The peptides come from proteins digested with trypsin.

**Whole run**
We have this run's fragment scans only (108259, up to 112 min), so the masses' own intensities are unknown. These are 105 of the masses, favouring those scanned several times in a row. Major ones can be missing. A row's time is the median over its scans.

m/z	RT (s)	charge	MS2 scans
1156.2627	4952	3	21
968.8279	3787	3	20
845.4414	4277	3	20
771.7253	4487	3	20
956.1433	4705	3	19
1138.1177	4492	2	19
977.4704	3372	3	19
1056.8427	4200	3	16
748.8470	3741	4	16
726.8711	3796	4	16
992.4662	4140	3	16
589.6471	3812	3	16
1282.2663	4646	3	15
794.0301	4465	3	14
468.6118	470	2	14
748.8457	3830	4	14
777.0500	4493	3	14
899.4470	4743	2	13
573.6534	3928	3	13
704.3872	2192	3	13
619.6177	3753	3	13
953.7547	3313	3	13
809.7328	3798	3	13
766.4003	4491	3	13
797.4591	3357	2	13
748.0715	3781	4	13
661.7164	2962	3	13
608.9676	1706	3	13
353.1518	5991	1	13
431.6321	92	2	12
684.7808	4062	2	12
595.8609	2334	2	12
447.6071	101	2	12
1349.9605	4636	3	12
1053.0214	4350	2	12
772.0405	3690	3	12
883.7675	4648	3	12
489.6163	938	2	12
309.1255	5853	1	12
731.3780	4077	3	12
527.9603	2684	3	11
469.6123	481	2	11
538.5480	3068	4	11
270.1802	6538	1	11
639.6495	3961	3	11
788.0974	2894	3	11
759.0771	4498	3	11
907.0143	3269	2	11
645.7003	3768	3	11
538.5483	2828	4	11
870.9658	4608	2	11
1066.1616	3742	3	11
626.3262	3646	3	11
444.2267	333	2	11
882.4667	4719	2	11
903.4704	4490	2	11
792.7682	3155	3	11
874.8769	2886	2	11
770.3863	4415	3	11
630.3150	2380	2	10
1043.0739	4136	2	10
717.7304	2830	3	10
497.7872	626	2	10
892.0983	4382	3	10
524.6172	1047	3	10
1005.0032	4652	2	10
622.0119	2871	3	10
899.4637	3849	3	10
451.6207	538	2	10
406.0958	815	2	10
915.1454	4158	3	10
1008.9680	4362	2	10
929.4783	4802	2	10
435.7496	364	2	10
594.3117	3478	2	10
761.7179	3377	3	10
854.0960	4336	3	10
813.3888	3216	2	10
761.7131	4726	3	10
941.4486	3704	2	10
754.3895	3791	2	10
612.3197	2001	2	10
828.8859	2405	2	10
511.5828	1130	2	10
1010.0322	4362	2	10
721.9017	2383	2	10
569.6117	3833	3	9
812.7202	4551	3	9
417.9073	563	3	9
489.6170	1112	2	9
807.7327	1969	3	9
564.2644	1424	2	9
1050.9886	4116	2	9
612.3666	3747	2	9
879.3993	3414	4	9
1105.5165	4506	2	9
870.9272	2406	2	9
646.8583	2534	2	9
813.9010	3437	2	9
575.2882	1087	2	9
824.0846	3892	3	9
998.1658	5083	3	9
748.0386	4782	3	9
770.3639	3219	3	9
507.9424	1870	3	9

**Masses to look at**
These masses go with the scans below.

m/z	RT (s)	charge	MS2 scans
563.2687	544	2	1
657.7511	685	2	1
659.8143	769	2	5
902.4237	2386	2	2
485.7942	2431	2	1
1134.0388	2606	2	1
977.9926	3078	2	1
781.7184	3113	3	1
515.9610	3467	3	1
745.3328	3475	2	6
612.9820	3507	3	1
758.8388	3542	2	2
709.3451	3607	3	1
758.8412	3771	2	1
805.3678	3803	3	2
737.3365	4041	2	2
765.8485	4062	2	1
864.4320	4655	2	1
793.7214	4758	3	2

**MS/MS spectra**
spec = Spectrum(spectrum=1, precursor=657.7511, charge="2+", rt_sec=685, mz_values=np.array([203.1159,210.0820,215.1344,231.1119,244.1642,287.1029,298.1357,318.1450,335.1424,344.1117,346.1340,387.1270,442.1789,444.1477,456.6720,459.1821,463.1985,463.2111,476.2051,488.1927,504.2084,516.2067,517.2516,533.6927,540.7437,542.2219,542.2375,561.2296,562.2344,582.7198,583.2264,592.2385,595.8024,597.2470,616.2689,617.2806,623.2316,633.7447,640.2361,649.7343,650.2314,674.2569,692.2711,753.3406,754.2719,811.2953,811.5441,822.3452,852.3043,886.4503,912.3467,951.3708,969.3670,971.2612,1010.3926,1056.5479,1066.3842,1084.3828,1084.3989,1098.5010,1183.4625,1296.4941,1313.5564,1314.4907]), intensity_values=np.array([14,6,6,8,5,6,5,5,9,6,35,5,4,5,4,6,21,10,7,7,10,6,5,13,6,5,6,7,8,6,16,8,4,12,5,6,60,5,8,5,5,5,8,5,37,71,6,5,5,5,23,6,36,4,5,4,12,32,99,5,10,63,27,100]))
Best hit: MVDGTGMC(cam)GAC(cam)R (99%)
Marked peaks:
231.1119	b2
318.1450	a3
456.6720	y8²⁺
463.2111	y4
504.2084	b5
533.6927	y10-H2O²⁺
561.2296	b6
583.2264	y11-H2O²⁺
592.2385	y11²⁺
623.2316	y5
674.2569	b7-H2O
692.2711	b7
754.2719	y6
811.2953	y7
852.3043	b8
912.3467	y8
951.3708	y9-H2O
969.3670	y9
1066.3842	y10-H2O
1084.3989	y10
1183.4625	y11

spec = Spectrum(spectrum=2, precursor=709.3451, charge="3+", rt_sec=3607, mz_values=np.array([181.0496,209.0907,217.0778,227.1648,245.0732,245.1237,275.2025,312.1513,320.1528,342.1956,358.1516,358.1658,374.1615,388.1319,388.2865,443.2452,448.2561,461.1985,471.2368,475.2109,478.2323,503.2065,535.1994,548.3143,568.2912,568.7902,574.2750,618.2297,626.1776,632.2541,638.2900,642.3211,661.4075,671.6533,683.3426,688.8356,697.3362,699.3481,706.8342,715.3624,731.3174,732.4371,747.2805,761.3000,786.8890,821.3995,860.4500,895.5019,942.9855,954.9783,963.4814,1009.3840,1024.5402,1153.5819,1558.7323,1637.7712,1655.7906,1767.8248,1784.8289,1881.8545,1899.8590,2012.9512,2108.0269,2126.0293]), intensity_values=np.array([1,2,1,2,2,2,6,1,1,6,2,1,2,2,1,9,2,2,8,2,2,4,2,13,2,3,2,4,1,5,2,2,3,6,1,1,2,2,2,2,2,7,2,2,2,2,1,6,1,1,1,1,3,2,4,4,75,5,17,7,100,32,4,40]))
Best hit: ILDEPFEEEEYAIC(cam)LKK (99%)
Marked peaks:
217.0778	internal DE-CO
245.0732	internal DE
275.2025	y2
342.1956	b3
388.1319	internal EEE
388.2865	y3
443.2452	a4
448.2561	y7²⁺
471.2368	b4
503.2065	internal EPFE
535.1994	internal FEEE
548.3143	y4
568.2912	b5
568.7902	y9-NH3²⁺
632.2541	internal PFEEE
661.4075	y5
671.6533	y16³⁺
697.3362	y11-H2O²⁺
715.3624	b6
732.4371	y6
895.5019	y7
1024.5402	y8
1153.5819	y9
1558.7323	y12
1637.7712	y13-H2O
1655.7906	y13
1767.8248	y14-NH3
1784.8289	y14
1881.8545	y15-H2O
1899.8590	y15
2012.9512	y16
2126.0293	prec

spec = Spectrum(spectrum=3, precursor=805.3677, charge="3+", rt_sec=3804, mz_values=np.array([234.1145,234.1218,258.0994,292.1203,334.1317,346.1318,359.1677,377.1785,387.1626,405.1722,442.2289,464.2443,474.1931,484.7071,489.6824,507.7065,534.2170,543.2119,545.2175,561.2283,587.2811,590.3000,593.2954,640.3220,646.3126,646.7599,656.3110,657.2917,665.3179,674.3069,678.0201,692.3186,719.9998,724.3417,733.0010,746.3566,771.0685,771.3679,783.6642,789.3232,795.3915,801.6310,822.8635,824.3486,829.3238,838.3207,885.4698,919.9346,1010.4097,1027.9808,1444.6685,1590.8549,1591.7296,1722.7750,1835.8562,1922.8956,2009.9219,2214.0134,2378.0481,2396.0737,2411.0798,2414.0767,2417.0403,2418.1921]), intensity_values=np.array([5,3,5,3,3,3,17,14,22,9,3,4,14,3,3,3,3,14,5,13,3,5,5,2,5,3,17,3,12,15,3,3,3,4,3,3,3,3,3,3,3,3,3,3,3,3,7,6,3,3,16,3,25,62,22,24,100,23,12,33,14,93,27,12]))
Best hit: EAGFSSIMFDGSHYPIDENVAK (90%)
Marked peaks:
377.1785	a4
387.1626	b4-H2O
405.1722	b4
474.1931	b5-H2O
561.2283	b6-H2O
593.2954	y10²⁺
656.3110	y12-H2O²⁺
665.3179	y12²⁺
674.3069	b7-H2O
692.3186	b7
885.4698	y8
1444.6685	y13
1591.7296	y14
1722.7750	y15
1835.8562	y16
1922.8956	y17
2009.9219	y18
2214.0134	y20
2414.0767	prec

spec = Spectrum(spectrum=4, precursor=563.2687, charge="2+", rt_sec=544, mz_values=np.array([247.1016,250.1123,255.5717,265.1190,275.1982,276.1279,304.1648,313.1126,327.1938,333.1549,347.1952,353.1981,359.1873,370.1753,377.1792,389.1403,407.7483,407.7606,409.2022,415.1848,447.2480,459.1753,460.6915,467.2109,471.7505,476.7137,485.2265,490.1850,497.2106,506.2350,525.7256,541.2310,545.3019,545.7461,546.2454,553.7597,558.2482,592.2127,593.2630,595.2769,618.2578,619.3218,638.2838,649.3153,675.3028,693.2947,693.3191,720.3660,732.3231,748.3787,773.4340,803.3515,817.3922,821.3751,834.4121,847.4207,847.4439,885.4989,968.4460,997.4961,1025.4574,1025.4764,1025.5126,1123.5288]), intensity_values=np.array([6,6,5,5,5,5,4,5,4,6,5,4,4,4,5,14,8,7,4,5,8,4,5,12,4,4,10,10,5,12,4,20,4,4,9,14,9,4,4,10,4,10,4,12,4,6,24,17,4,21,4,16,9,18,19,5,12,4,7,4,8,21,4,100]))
Best hit: VGFQMDGDKK at M+1 (99%)
Marked peaks:
304.1648	b3
447.2480	y4
546.2454	b5-NH3
553.7597	prec-H2O²⁺
675.3028	y6-H2O
693.3191	y6
803.3515	y7-H2O
821.3751	y7
968.4460	y8
1025.4764	y9

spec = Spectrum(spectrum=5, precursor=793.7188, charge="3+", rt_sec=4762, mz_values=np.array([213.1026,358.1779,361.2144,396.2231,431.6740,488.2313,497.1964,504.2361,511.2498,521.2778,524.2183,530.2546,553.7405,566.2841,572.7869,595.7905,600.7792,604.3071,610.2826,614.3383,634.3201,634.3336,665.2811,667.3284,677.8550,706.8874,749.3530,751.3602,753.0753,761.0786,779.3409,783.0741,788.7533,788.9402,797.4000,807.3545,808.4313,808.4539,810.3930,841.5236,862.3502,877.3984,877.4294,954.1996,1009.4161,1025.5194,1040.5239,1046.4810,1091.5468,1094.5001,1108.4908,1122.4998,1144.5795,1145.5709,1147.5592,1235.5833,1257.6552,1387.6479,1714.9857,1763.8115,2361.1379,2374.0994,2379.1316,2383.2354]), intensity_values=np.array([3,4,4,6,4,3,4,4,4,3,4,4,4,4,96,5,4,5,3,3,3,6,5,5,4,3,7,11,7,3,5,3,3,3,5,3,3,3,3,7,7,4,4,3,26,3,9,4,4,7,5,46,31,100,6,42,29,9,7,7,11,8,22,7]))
Best hit: KNEMMNNFLLPGLQDLC(cam)VSR (90%)
Marked peaks:
361.2144	y3
396.2231	internal PGLQ
431.6740	b7²⁺
511.2498	internal PGLQD
572.7869	y10²⁺
634.3336	y5
749.3530	y6
862.3502	b7
877.4294	y7
1009.4161	b8
1094.5001	b19-NH3²⁺
1122.4998	b9
1144.5795	y10
1235.5833	b10
1257.6552	y11
2379.1316	prec

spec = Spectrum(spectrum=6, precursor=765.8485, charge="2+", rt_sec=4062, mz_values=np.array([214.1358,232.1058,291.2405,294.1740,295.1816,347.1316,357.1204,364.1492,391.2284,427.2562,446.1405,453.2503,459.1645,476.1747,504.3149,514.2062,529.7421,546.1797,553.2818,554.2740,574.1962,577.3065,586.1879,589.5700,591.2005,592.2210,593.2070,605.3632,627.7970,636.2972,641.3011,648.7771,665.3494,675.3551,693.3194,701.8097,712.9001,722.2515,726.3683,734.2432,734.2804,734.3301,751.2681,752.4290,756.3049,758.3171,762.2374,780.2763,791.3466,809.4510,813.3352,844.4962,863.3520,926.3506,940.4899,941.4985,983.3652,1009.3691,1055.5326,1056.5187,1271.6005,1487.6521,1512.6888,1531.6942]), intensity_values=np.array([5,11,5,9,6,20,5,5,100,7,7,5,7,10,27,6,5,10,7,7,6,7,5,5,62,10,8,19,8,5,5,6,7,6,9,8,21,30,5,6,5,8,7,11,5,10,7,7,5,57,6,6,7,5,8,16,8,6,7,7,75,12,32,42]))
Best hit: (cam)-AMSEDMGFTIPFK (85%) / something unlisted (15%)
Marked peaks:
232.1058	a2
294.1740	y2
347.1316	b3
391.2284	y3
476.1747	b4
504.3149	y4
591.2005	b5
605.3632	y5
627.7970	y11-NH3²⁺
636.2972	y11²⁺
693.3194	y12-NH3²⁺
701.8097	y12²⁺
722.2515	b6
752.4290	y6
809.4510	y7
926.3506	b8
940.4899	y8
1009.3691	b9-H2O
1055.5326	y9
1271.6005	y11

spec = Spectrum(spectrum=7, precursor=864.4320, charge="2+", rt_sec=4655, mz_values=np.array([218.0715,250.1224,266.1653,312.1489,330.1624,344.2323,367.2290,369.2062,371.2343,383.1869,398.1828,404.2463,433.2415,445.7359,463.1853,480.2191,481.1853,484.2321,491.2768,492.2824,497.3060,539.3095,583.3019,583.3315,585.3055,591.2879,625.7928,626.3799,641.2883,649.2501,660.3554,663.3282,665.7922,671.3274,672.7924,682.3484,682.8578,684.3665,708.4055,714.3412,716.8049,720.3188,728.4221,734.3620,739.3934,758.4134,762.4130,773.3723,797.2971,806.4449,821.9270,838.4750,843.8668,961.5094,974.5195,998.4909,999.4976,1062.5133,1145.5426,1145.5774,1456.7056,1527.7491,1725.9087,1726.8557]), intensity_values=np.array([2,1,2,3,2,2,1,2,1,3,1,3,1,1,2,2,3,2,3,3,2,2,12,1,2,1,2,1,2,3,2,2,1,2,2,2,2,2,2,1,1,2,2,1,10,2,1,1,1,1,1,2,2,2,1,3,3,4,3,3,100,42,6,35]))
Best hit: SLAPDVFC(cam)VTFSGLSK (99%)
Marked peaks:
369.2062	b4
383.1869	internal APDV
404.2463	y4
484.2321	b5
491.2768	y5
583.3019	b6
671.3274	y12-H2O²⁺
739.3934	y7
838.4750	y8
998.4909	y9
999.4976	y9 iso1
1145.5774	y10
1456.7056	y13
1527.7491	y14

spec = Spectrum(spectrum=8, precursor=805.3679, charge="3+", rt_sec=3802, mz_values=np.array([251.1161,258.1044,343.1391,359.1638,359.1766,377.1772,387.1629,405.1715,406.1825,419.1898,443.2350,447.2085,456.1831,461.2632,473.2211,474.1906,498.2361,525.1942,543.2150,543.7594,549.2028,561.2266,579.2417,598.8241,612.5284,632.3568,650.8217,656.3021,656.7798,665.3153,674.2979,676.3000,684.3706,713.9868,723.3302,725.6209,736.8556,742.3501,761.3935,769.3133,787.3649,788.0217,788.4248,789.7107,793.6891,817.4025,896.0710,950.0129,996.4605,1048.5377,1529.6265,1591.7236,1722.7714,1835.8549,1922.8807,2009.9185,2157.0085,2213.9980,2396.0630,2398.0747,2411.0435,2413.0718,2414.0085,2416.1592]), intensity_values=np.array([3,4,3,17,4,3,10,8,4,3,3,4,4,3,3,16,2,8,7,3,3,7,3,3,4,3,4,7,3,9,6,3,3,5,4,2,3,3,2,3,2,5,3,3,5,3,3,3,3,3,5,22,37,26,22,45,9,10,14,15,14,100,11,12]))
The same precursor as scan 3 and at about the same time. Shared peaks include that scan's b4, y12²⁺, y14, y15, y16, y17, y18 and y20.
Best hit: EAGFSSIMFDGSHYPIDENVAK (99%)
Marked peaks:
258.1044	b3
377.1772	a4
387.1629	b4-H2O
405.1715	b4
443.2350	y8²⁺
474.1906	b5-H2O
561.2266	b6-H2O
579.2417	b6
665.3153	y12²⁺
674.2979	b7-H2O
787.3649	y14-H2O²⁺
788.4248	y7
996.4605	y18-H2O²⁺
1048.5377	y9
1529.6265	b14
1591.7236	y14
1722.7714	y15
1835.8549	y16
1922.8807	y17
2009.9185	y18
2157.0085	y19
2213.9980	y20

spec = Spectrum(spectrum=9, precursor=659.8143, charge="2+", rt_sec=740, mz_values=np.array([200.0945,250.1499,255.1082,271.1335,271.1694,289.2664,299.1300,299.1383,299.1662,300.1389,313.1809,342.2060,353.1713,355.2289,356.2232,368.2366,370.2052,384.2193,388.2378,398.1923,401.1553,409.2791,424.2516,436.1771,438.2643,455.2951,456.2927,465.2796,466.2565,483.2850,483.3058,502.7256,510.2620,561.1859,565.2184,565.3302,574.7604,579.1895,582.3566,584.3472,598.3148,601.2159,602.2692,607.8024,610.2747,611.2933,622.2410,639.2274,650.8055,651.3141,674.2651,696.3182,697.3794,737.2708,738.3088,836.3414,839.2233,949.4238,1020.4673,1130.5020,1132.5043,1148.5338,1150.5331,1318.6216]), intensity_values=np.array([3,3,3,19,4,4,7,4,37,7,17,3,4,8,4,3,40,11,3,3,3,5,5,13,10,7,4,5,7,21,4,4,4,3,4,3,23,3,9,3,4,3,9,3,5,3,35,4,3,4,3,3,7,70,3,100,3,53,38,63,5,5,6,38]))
Best hit: VAQAIVDGEC(cam)EK (99%)
Marked peaks:
271.1694	a3
299.1662	b3
370.2052	b4
384.2193	internal AQAI
436.1771	y3
455.2951	a5
465.2796	b5-H2O
466.2565	b5-NH3
483.2850	b5
565.2184	y4
565.3302	b6-NH3
574.7604	y10²⁺
582.3566	b6
610.2747	y11²⁺
622.2410	y5
650.8055	prec-H2O²⁺
651.3141	prec-NH3²⁺
697.3794	b7
737.2708	y6
836.3414	y7
949.4238	y8
1020.4673	y9
1130.5020	y10-H2O
1148.5338	y10
1318.6216	prec

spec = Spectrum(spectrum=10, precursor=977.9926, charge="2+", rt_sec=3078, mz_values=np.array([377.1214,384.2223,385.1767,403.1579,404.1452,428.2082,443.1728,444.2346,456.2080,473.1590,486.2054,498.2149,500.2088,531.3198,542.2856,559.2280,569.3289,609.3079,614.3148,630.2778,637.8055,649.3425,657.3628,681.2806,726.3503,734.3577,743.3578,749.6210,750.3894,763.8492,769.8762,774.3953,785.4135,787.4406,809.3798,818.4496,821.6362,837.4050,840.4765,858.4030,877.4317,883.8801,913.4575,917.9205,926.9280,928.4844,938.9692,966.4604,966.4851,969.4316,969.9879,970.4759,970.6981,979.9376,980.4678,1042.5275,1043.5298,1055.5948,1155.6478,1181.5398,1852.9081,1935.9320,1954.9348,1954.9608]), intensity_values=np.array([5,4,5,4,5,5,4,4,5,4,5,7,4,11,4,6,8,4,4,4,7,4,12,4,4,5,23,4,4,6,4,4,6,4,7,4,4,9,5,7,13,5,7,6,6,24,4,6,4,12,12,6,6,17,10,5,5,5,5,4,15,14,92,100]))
Best hit: AINESDLGINPANDGSVIR (90%)
Marked peaks:
428.2082	b4
498.2149	b5-NH3
531.3198	y5
630.2778	b6
743.3578	b7
877.4317	y17-NH3²⁺
913.4575	b9
928.4844	y9
1042.5275	y10
1043.5298	y10 iso1

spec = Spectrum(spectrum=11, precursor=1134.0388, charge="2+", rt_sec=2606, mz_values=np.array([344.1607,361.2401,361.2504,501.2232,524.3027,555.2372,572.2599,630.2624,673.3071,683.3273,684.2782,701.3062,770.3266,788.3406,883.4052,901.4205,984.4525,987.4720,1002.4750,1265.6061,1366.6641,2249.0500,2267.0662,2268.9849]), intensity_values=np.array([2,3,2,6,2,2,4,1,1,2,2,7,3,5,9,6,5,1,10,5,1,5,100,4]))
Best hit: ASNEVAESITPNDDATQYTIK (90%)
Marked peaks:
361.2401	y3
501.2232	b5
524.3027	y4
555.2372	b6-NH3
572.2599	b6
673.3071	a7
684.2782	b7-NH3
701.3062	b7
770.3266	b8-H2O
788.3406	b8
883.4052	b9-H2O
901.4205	b9
984.4525	b10-H2O
1002.4750	b10
1265.6061	y11
1366.6641	y12
2267.0662	prec

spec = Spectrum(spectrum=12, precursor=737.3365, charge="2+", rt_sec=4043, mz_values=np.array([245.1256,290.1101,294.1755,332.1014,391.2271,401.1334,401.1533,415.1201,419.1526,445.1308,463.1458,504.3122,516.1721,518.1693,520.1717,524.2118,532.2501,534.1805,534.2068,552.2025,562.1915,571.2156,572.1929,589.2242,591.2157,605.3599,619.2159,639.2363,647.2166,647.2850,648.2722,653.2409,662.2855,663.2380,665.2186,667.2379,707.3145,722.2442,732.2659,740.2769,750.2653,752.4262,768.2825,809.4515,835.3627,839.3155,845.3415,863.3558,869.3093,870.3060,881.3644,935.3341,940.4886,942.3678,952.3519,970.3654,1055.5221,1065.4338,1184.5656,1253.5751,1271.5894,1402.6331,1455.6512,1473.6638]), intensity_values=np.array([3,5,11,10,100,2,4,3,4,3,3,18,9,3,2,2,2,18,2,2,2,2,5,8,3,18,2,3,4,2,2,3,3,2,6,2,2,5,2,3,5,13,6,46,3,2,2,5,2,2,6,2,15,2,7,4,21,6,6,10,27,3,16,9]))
Compared with scan 6, this peptide measures about 57.02 Da lighter. Recurring here: that scan's y3, y4, y5, y6, y7, y8, y9 and y11. Moved by the same mass: scan 6's b3 to 290.1101, b4 to 419.1526, b5 to 534.1805, b6 to 665.2186, b8 to 869.3093.
Best hit: AMSEDMGFTIPFK (99%)
Marked peaks:
245.1256	internal PF
290.1101	b3
294.1755	y2
391.2271	y3
401.1533	b4-H2O
419.1526	b4
463.1458	internal MSED
504.3122	y4
516.1721	b5-H2O
534.1805	b5
605.3599	y5
647.2166	b6-H2O
665.2186	b6
722.2442	b7
752.4262	y6
809.4515	y7
869.3093	b8
870.3060	b8 iso1
940.4886	y8
942.3678	a9
952.3519	b9-H2O
970.3654	b9
1055.5221	y9
1065.4338	b10-H2O
1184.5656	y10
1253.5751	y11-H2O
1271.5894	y11
1402.6331	y12
1473.6638	prec

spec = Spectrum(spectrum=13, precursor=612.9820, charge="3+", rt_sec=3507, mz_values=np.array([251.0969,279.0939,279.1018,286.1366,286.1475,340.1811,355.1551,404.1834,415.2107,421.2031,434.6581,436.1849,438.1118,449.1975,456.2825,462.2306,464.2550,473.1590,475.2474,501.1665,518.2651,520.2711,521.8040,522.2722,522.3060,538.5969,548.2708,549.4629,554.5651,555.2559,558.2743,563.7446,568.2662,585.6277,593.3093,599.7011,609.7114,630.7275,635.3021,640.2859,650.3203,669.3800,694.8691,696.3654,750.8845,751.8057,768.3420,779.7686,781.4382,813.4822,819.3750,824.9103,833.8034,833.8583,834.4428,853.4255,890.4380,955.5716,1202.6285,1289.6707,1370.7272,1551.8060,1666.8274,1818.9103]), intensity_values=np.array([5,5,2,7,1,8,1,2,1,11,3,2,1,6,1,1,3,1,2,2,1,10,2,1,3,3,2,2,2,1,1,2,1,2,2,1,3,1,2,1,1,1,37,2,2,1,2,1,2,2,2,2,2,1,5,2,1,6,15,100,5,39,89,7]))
Best hit: GLDYVSC(cam)SPFRVPIAR (90%)
Marked peaks:
279.0939	internal DY
286.1366	b3
421.2031	a4
449.1975	b4
456.2825	y4
520.2711	a5
521.8040	y9²⁺
548.2708	b5
593.3093	y10-NH3²⁺
635.3021	b6
694.8691	y12²⁺
824.9103	y14-H2O²⁺
890.4380	y15²⁺
955.5716	y8
1202.6285	y10
1289.6707	y11
1370.7272	y12-H2O
1551.8060	y13
1666.8274	y14

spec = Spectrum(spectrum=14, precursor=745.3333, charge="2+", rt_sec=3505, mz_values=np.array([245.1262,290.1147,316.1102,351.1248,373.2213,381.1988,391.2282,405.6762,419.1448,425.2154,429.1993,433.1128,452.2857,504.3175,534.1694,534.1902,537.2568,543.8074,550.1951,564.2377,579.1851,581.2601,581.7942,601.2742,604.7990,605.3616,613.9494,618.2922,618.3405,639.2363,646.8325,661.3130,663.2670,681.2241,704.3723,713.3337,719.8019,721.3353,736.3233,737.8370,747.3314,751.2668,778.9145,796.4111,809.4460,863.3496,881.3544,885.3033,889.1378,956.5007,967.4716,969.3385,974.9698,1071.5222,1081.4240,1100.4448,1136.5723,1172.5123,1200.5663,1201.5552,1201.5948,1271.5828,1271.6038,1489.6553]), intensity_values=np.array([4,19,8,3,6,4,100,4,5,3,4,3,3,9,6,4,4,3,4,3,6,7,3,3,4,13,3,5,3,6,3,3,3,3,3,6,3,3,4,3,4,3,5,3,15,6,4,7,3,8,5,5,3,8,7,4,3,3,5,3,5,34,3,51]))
Against scan 12, the neutral mass is about 15.99 Da heavier. The peaks in common include that scan's b3, b5, y3, y4, y5 and y7. Shifted by that mass: that scan's b6 to 681.2241, b8 to 885.3033, y8 to 956.5007, y9 to 1071.5222, y10 to 1200.5663.
Best hit: AMSEDM(ox)GFTIPFK (99%)
Marked peaks:
245.1262	internal PF
290.1147	b3
373.2213	y3-H2O
391.2282	y3
504.3175	y4
534.1902	b5
605.3616	y5
681.2241	b6
713.3337	prec-CH4SO²⁺
736.3233	prec-H2O²⁺
809.4460	y7
885.3033	b8
956.5007	y8
1071.5222	y9
1081.4240	b10-H2O
1200.5663	y10

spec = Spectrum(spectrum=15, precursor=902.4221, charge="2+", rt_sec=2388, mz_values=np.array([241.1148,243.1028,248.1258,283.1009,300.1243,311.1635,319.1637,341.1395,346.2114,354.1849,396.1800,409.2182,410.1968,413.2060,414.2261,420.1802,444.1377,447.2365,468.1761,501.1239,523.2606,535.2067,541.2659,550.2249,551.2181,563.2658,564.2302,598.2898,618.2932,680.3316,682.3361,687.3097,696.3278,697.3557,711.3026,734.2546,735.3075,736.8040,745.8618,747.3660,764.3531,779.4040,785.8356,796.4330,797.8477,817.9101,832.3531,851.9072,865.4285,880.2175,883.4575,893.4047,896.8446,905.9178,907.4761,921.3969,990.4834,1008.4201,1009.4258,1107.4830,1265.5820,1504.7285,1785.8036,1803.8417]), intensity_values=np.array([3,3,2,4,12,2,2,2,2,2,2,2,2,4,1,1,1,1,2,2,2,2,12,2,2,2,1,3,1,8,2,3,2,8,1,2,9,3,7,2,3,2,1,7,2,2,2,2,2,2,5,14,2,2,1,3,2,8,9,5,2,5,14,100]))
Best hit: NGQLQGVVSWGDGC(cam)AQK (99%)
Marked peaks:
283.1009	b3-NH3
300.1243	b3
346.2114	y3
396.1800	b4-NH3
523.2606	b5-H2O
541.2659	b5
563.2658	y5
598.2898	b6
680.3316	b7-NH3
687.3097	y13-H2O²⁺
696.3278	y13²⁺
697.3557	b7
735.3075	y7
779.4040	b8-NH3
796.4330	b8
883.4575	b9
893.4047	prec-H2O²⁺
921.3969	y8
1008.4201	y9
1009.4258	y9 iso1
1107.4830	y10
1504.7285	y14
1803.8417	prec

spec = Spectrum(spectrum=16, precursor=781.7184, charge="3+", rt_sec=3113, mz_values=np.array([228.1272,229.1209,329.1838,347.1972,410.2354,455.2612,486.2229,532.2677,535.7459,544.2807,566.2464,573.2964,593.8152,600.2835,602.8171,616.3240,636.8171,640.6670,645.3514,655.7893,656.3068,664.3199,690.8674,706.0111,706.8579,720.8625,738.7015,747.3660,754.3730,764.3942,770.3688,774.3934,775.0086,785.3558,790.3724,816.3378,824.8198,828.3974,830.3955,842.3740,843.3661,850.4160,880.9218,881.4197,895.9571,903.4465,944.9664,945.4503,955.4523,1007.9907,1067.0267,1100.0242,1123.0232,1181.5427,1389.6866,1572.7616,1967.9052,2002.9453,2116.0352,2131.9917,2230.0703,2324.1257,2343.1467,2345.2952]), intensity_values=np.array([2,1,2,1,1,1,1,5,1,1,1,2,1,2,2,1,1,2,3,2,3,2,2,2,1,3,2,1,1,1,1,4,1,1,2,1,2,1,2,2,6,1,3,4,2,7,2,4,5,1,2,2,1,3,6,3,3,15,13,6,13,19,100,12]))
Best hit: INLNQTSYHGAGAIEEIANEAK (99%)
Marked peaks:
329.1838	y3-H2O
347.1972	y3
455.2612	b4
532.2677	y5
544.2807	y10²⁺
600.2835	b11²⁺
636.8171	y13²⁺
645.3514	y6
664.3199	b13²⁺
706.0111	y20³⁺
720.8625	b14²⁺
754.3730	b7-NH3
774.3934	y7
830.3955	y16²⁺
880.9218	y17²⁺
881.4197	y17²⁺ iso1
903.4465	y8
944.9664	y18²⁺
1572.7616	y15
2002.9453	y19
2116.0352	y20
2230.0703	y21
2343.1467	prec

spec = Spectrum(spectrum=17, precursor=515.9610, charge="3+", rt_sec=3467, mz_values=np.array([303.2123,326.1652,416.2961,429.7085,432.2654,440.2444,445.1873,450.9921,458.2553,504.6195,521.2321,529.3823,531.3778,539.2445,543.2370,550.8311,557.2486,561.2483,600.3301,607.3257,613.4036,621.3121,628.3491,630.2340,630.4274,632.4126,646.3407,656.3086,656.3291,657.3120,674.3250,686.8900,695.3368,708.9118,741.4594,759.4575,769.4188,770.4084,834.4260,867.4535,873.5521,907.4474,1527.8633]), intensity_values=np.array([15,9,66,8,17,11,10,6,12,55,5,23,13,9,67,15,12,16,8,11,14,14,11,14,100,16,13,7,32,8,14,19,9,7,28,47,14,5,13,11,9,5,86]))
Best hit: ESTKDILETLLKR (99%)
Marked peaks:
303.2123	y2
416.2961	y3
458.2553	internal TKDI
529.3823	y4
543.2370	b5-H2O
550.8311	y9²⁺
561.2483	b5
613.4036	y5-NH3
630.4274	y5
646.3407	a6
656.3291	b6-H2O
657.3120	b6-NH3
674.3250	b6
708.9118	y12²⁺
741.4594	y6-H2O
759.4575	y6
769.4188	b7-H2O
770.4084	b7-NH3

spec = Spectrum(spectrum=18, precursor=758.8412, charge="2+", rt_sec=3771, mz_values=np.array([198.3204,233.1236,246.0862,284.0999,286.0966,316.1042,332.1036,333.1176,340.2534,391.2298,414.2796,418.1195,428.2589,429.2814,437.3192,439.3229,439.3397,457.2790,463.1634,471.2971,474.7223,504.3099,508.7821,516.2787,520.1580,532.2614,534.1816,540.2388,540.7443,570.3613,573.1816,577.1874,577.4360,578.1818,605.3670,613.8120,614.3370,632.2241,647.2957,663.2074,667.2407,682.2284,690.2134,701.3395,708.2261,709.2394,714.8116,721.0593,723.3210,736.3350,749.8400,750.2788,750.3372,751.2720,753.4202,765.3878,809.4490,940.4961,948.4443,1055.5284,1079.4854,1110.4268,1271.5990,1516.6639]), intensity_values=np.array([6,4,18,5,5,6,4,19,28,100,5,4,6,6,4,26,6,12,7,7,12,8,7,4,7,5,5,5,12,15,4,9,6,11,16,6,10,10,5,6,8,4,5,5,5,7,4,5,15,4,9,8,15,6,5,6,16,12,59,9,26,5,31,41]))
Relative to scan 6, the neutral mass is about 14.01 Da lighter. Recurring here: scan 6's y3, y4, y5, y7, y8, y9 and y11. Moved by the same mass: that scan's b3 to 333.1176, b5 to 577.1874, b6 to 708.2261.
Best hit: (carb)-AMSEDMGFTIPFK (75%) / something unlisted (25%)
Marked peaks:
246.0862	b2
332.1036	internal SED
333.1176	b3
391.2298	y3
504.3099	y4
577.1874	b5
605.3670	y5
690.2134	b6-H2O
708.2261	b6
749.8400	prec-H2O²⁺
750.3372	prec-NH3²⁺
809.4490	y7
940.4961	y8
1055.5284	y9
1271.5990	y11
1516.6639	prec

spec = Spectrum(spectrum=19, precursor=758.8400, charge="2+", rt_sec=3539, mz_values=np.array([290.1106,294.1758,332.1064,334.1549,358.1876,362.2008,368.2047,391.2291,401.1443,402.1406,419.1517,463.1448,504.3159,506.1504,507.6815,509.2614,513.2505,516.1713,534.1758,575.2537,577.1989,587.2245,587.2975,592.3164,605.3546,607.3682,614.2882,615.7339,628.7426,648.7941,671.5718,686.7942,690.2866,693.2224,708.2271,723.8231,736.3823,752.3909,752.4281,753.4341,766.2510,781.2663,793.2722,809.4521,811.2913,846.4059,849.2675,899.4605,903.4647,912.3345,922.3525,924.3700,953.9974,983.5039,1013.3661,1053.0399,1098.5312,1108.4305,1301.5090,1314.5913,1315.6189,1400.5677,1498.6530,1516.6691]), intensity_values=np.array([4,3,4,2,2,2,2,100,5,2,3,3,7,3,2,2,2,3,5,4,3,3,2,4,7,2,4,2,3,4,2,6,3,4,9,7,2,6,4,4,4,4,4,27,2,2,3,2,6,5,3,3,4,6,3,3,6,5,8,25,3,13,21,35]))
Best hit: unknown

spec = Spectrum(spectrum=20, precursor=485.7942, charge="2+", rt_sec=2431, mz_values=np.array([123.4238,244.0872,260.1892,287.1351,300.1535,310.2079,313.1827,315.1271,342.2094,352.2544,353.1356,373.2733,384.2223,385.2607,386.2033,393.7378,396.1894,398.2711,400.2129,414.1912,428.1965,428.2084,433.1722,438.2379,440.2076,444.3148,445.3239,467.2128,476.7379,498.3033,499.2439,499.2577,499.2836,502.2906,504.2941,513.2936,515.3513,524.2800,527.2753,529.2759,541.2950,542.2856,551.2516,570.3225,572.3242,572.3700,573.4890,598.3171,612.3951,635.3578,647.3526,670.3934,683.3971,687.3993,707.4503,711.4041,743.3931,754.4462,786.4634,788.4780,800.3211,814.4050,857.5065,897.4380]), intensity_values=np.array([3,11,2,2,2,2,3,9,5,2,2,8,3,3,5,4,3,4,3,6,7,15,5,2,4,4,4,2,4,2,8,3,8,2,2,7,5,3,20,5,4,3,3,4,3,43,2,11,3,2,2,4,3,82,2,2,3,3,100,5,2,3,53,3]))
Best hit: IAVDGAALLK (99%)
Marked peaks:
313.1827	internal GAAL
315.1271	internal DGAA
373.2733	y3
393.7378	y8²⁺
438.2379	b5-H2O
444.3148	y4
499.2836	a6
515.3513	y5
527.2753	b6
570.3225	a7
572.3700	y6
598.3171	b7
687.3993	y7
711.4041	b8
786.4634	y8
857.5065	y9

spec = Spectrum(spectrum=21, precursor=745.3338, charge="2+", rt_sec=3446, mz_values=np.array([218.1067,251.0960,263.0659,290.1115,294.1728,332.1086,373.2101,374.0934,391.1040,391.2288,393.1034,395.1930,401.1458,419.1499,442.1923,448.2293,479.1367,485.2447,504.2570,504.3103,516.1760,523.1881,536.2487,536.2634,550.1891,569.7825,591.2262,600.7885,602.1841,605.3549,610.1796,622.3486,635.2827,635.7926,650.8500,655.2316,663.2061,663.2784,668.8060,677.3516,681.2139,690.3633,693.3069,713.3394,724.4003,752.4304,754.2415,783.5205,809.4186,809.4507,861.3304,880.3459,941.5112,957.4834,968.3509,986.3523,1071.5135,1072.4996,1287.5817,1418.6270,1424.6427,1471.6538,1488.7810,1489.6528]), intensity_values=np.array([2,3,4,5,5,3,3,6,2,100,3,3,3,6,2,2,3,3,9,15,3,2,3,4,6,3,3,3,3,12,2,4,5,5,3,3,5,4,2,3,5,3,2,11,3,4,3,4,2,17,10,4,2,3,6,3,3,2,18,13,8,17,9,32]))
The same precursor as scan 14. The peaks in common include scan 14's b3, b6, y3, y4, y5, y7 and y9.
Best hit: AMSEDM(ox)GFTIPFK (99%)
Marked peaks:
263.0659	internal DM(ox)
290.1115	b3
332.1086	internal SED
391.2288	y3
401.1458	b4-H2O
419.1499	b4
504.2570	y9-CH4SO²⁺
504.3103	y4
516.1760	b5-H2O
536.2634	y9²⁺
600.7885	y10²⁺
605.3549	y5
635.2827	y11-H2O²⁺
635.7926	y11-NH3²⁺
663.2061	b6-H2O
681.2139	b6
713.3394	prec-CH4SO²⁺
752.4304	y6
809.4507	y7
968.3509	b9-H2O
986.3523	b9
1071.5135	y9
1287.5817	y11
1418.6270	y12
1489.6528	prec

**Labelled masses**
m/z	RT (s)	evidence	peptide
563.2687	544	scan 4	VGFQMDGDKK at M+1
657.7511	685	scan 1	MVDGTGMC(cam)GAC(cam)R
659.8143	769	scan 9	VAQAIVDGEC(cam)EK
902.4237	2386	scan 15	NGQLQGVVSWGDGC(cam)AQK
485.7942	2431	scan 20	IAVDGAALLK
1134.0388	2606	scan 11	ASNEVAESITPNDDATQYTIK
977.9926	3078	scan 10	AINESDLGINPANDGSVIR
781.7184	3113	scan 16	INLNQTSYHGAGAIEEIANEAK
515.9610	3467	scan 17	ESTKDILETLLKR
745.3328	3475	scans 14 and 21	AMSEDM(ox)GFTIPFK
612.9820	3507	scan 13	GLDYVSC(cam)SPFRVPIAR
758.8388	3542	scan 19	unknown
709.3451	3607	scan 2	ILDEPFEEEEYAIC(cam)LKK
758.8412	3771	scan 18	(carb)-AMSEDMGFTIPFK (uncertain)
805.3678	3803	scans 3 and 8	EAGFSSIMFDGSHYPIDENVAK
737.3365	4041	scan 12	AMSEDMGFTIPFK
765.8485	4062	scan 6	(cam)-AMSEDMGFTIPFK
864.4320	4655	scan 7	SLAPDVFC(cam)VTFSGLSK
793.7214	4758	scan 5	KNEMMNNFLLPGLQDLC(cam)VSR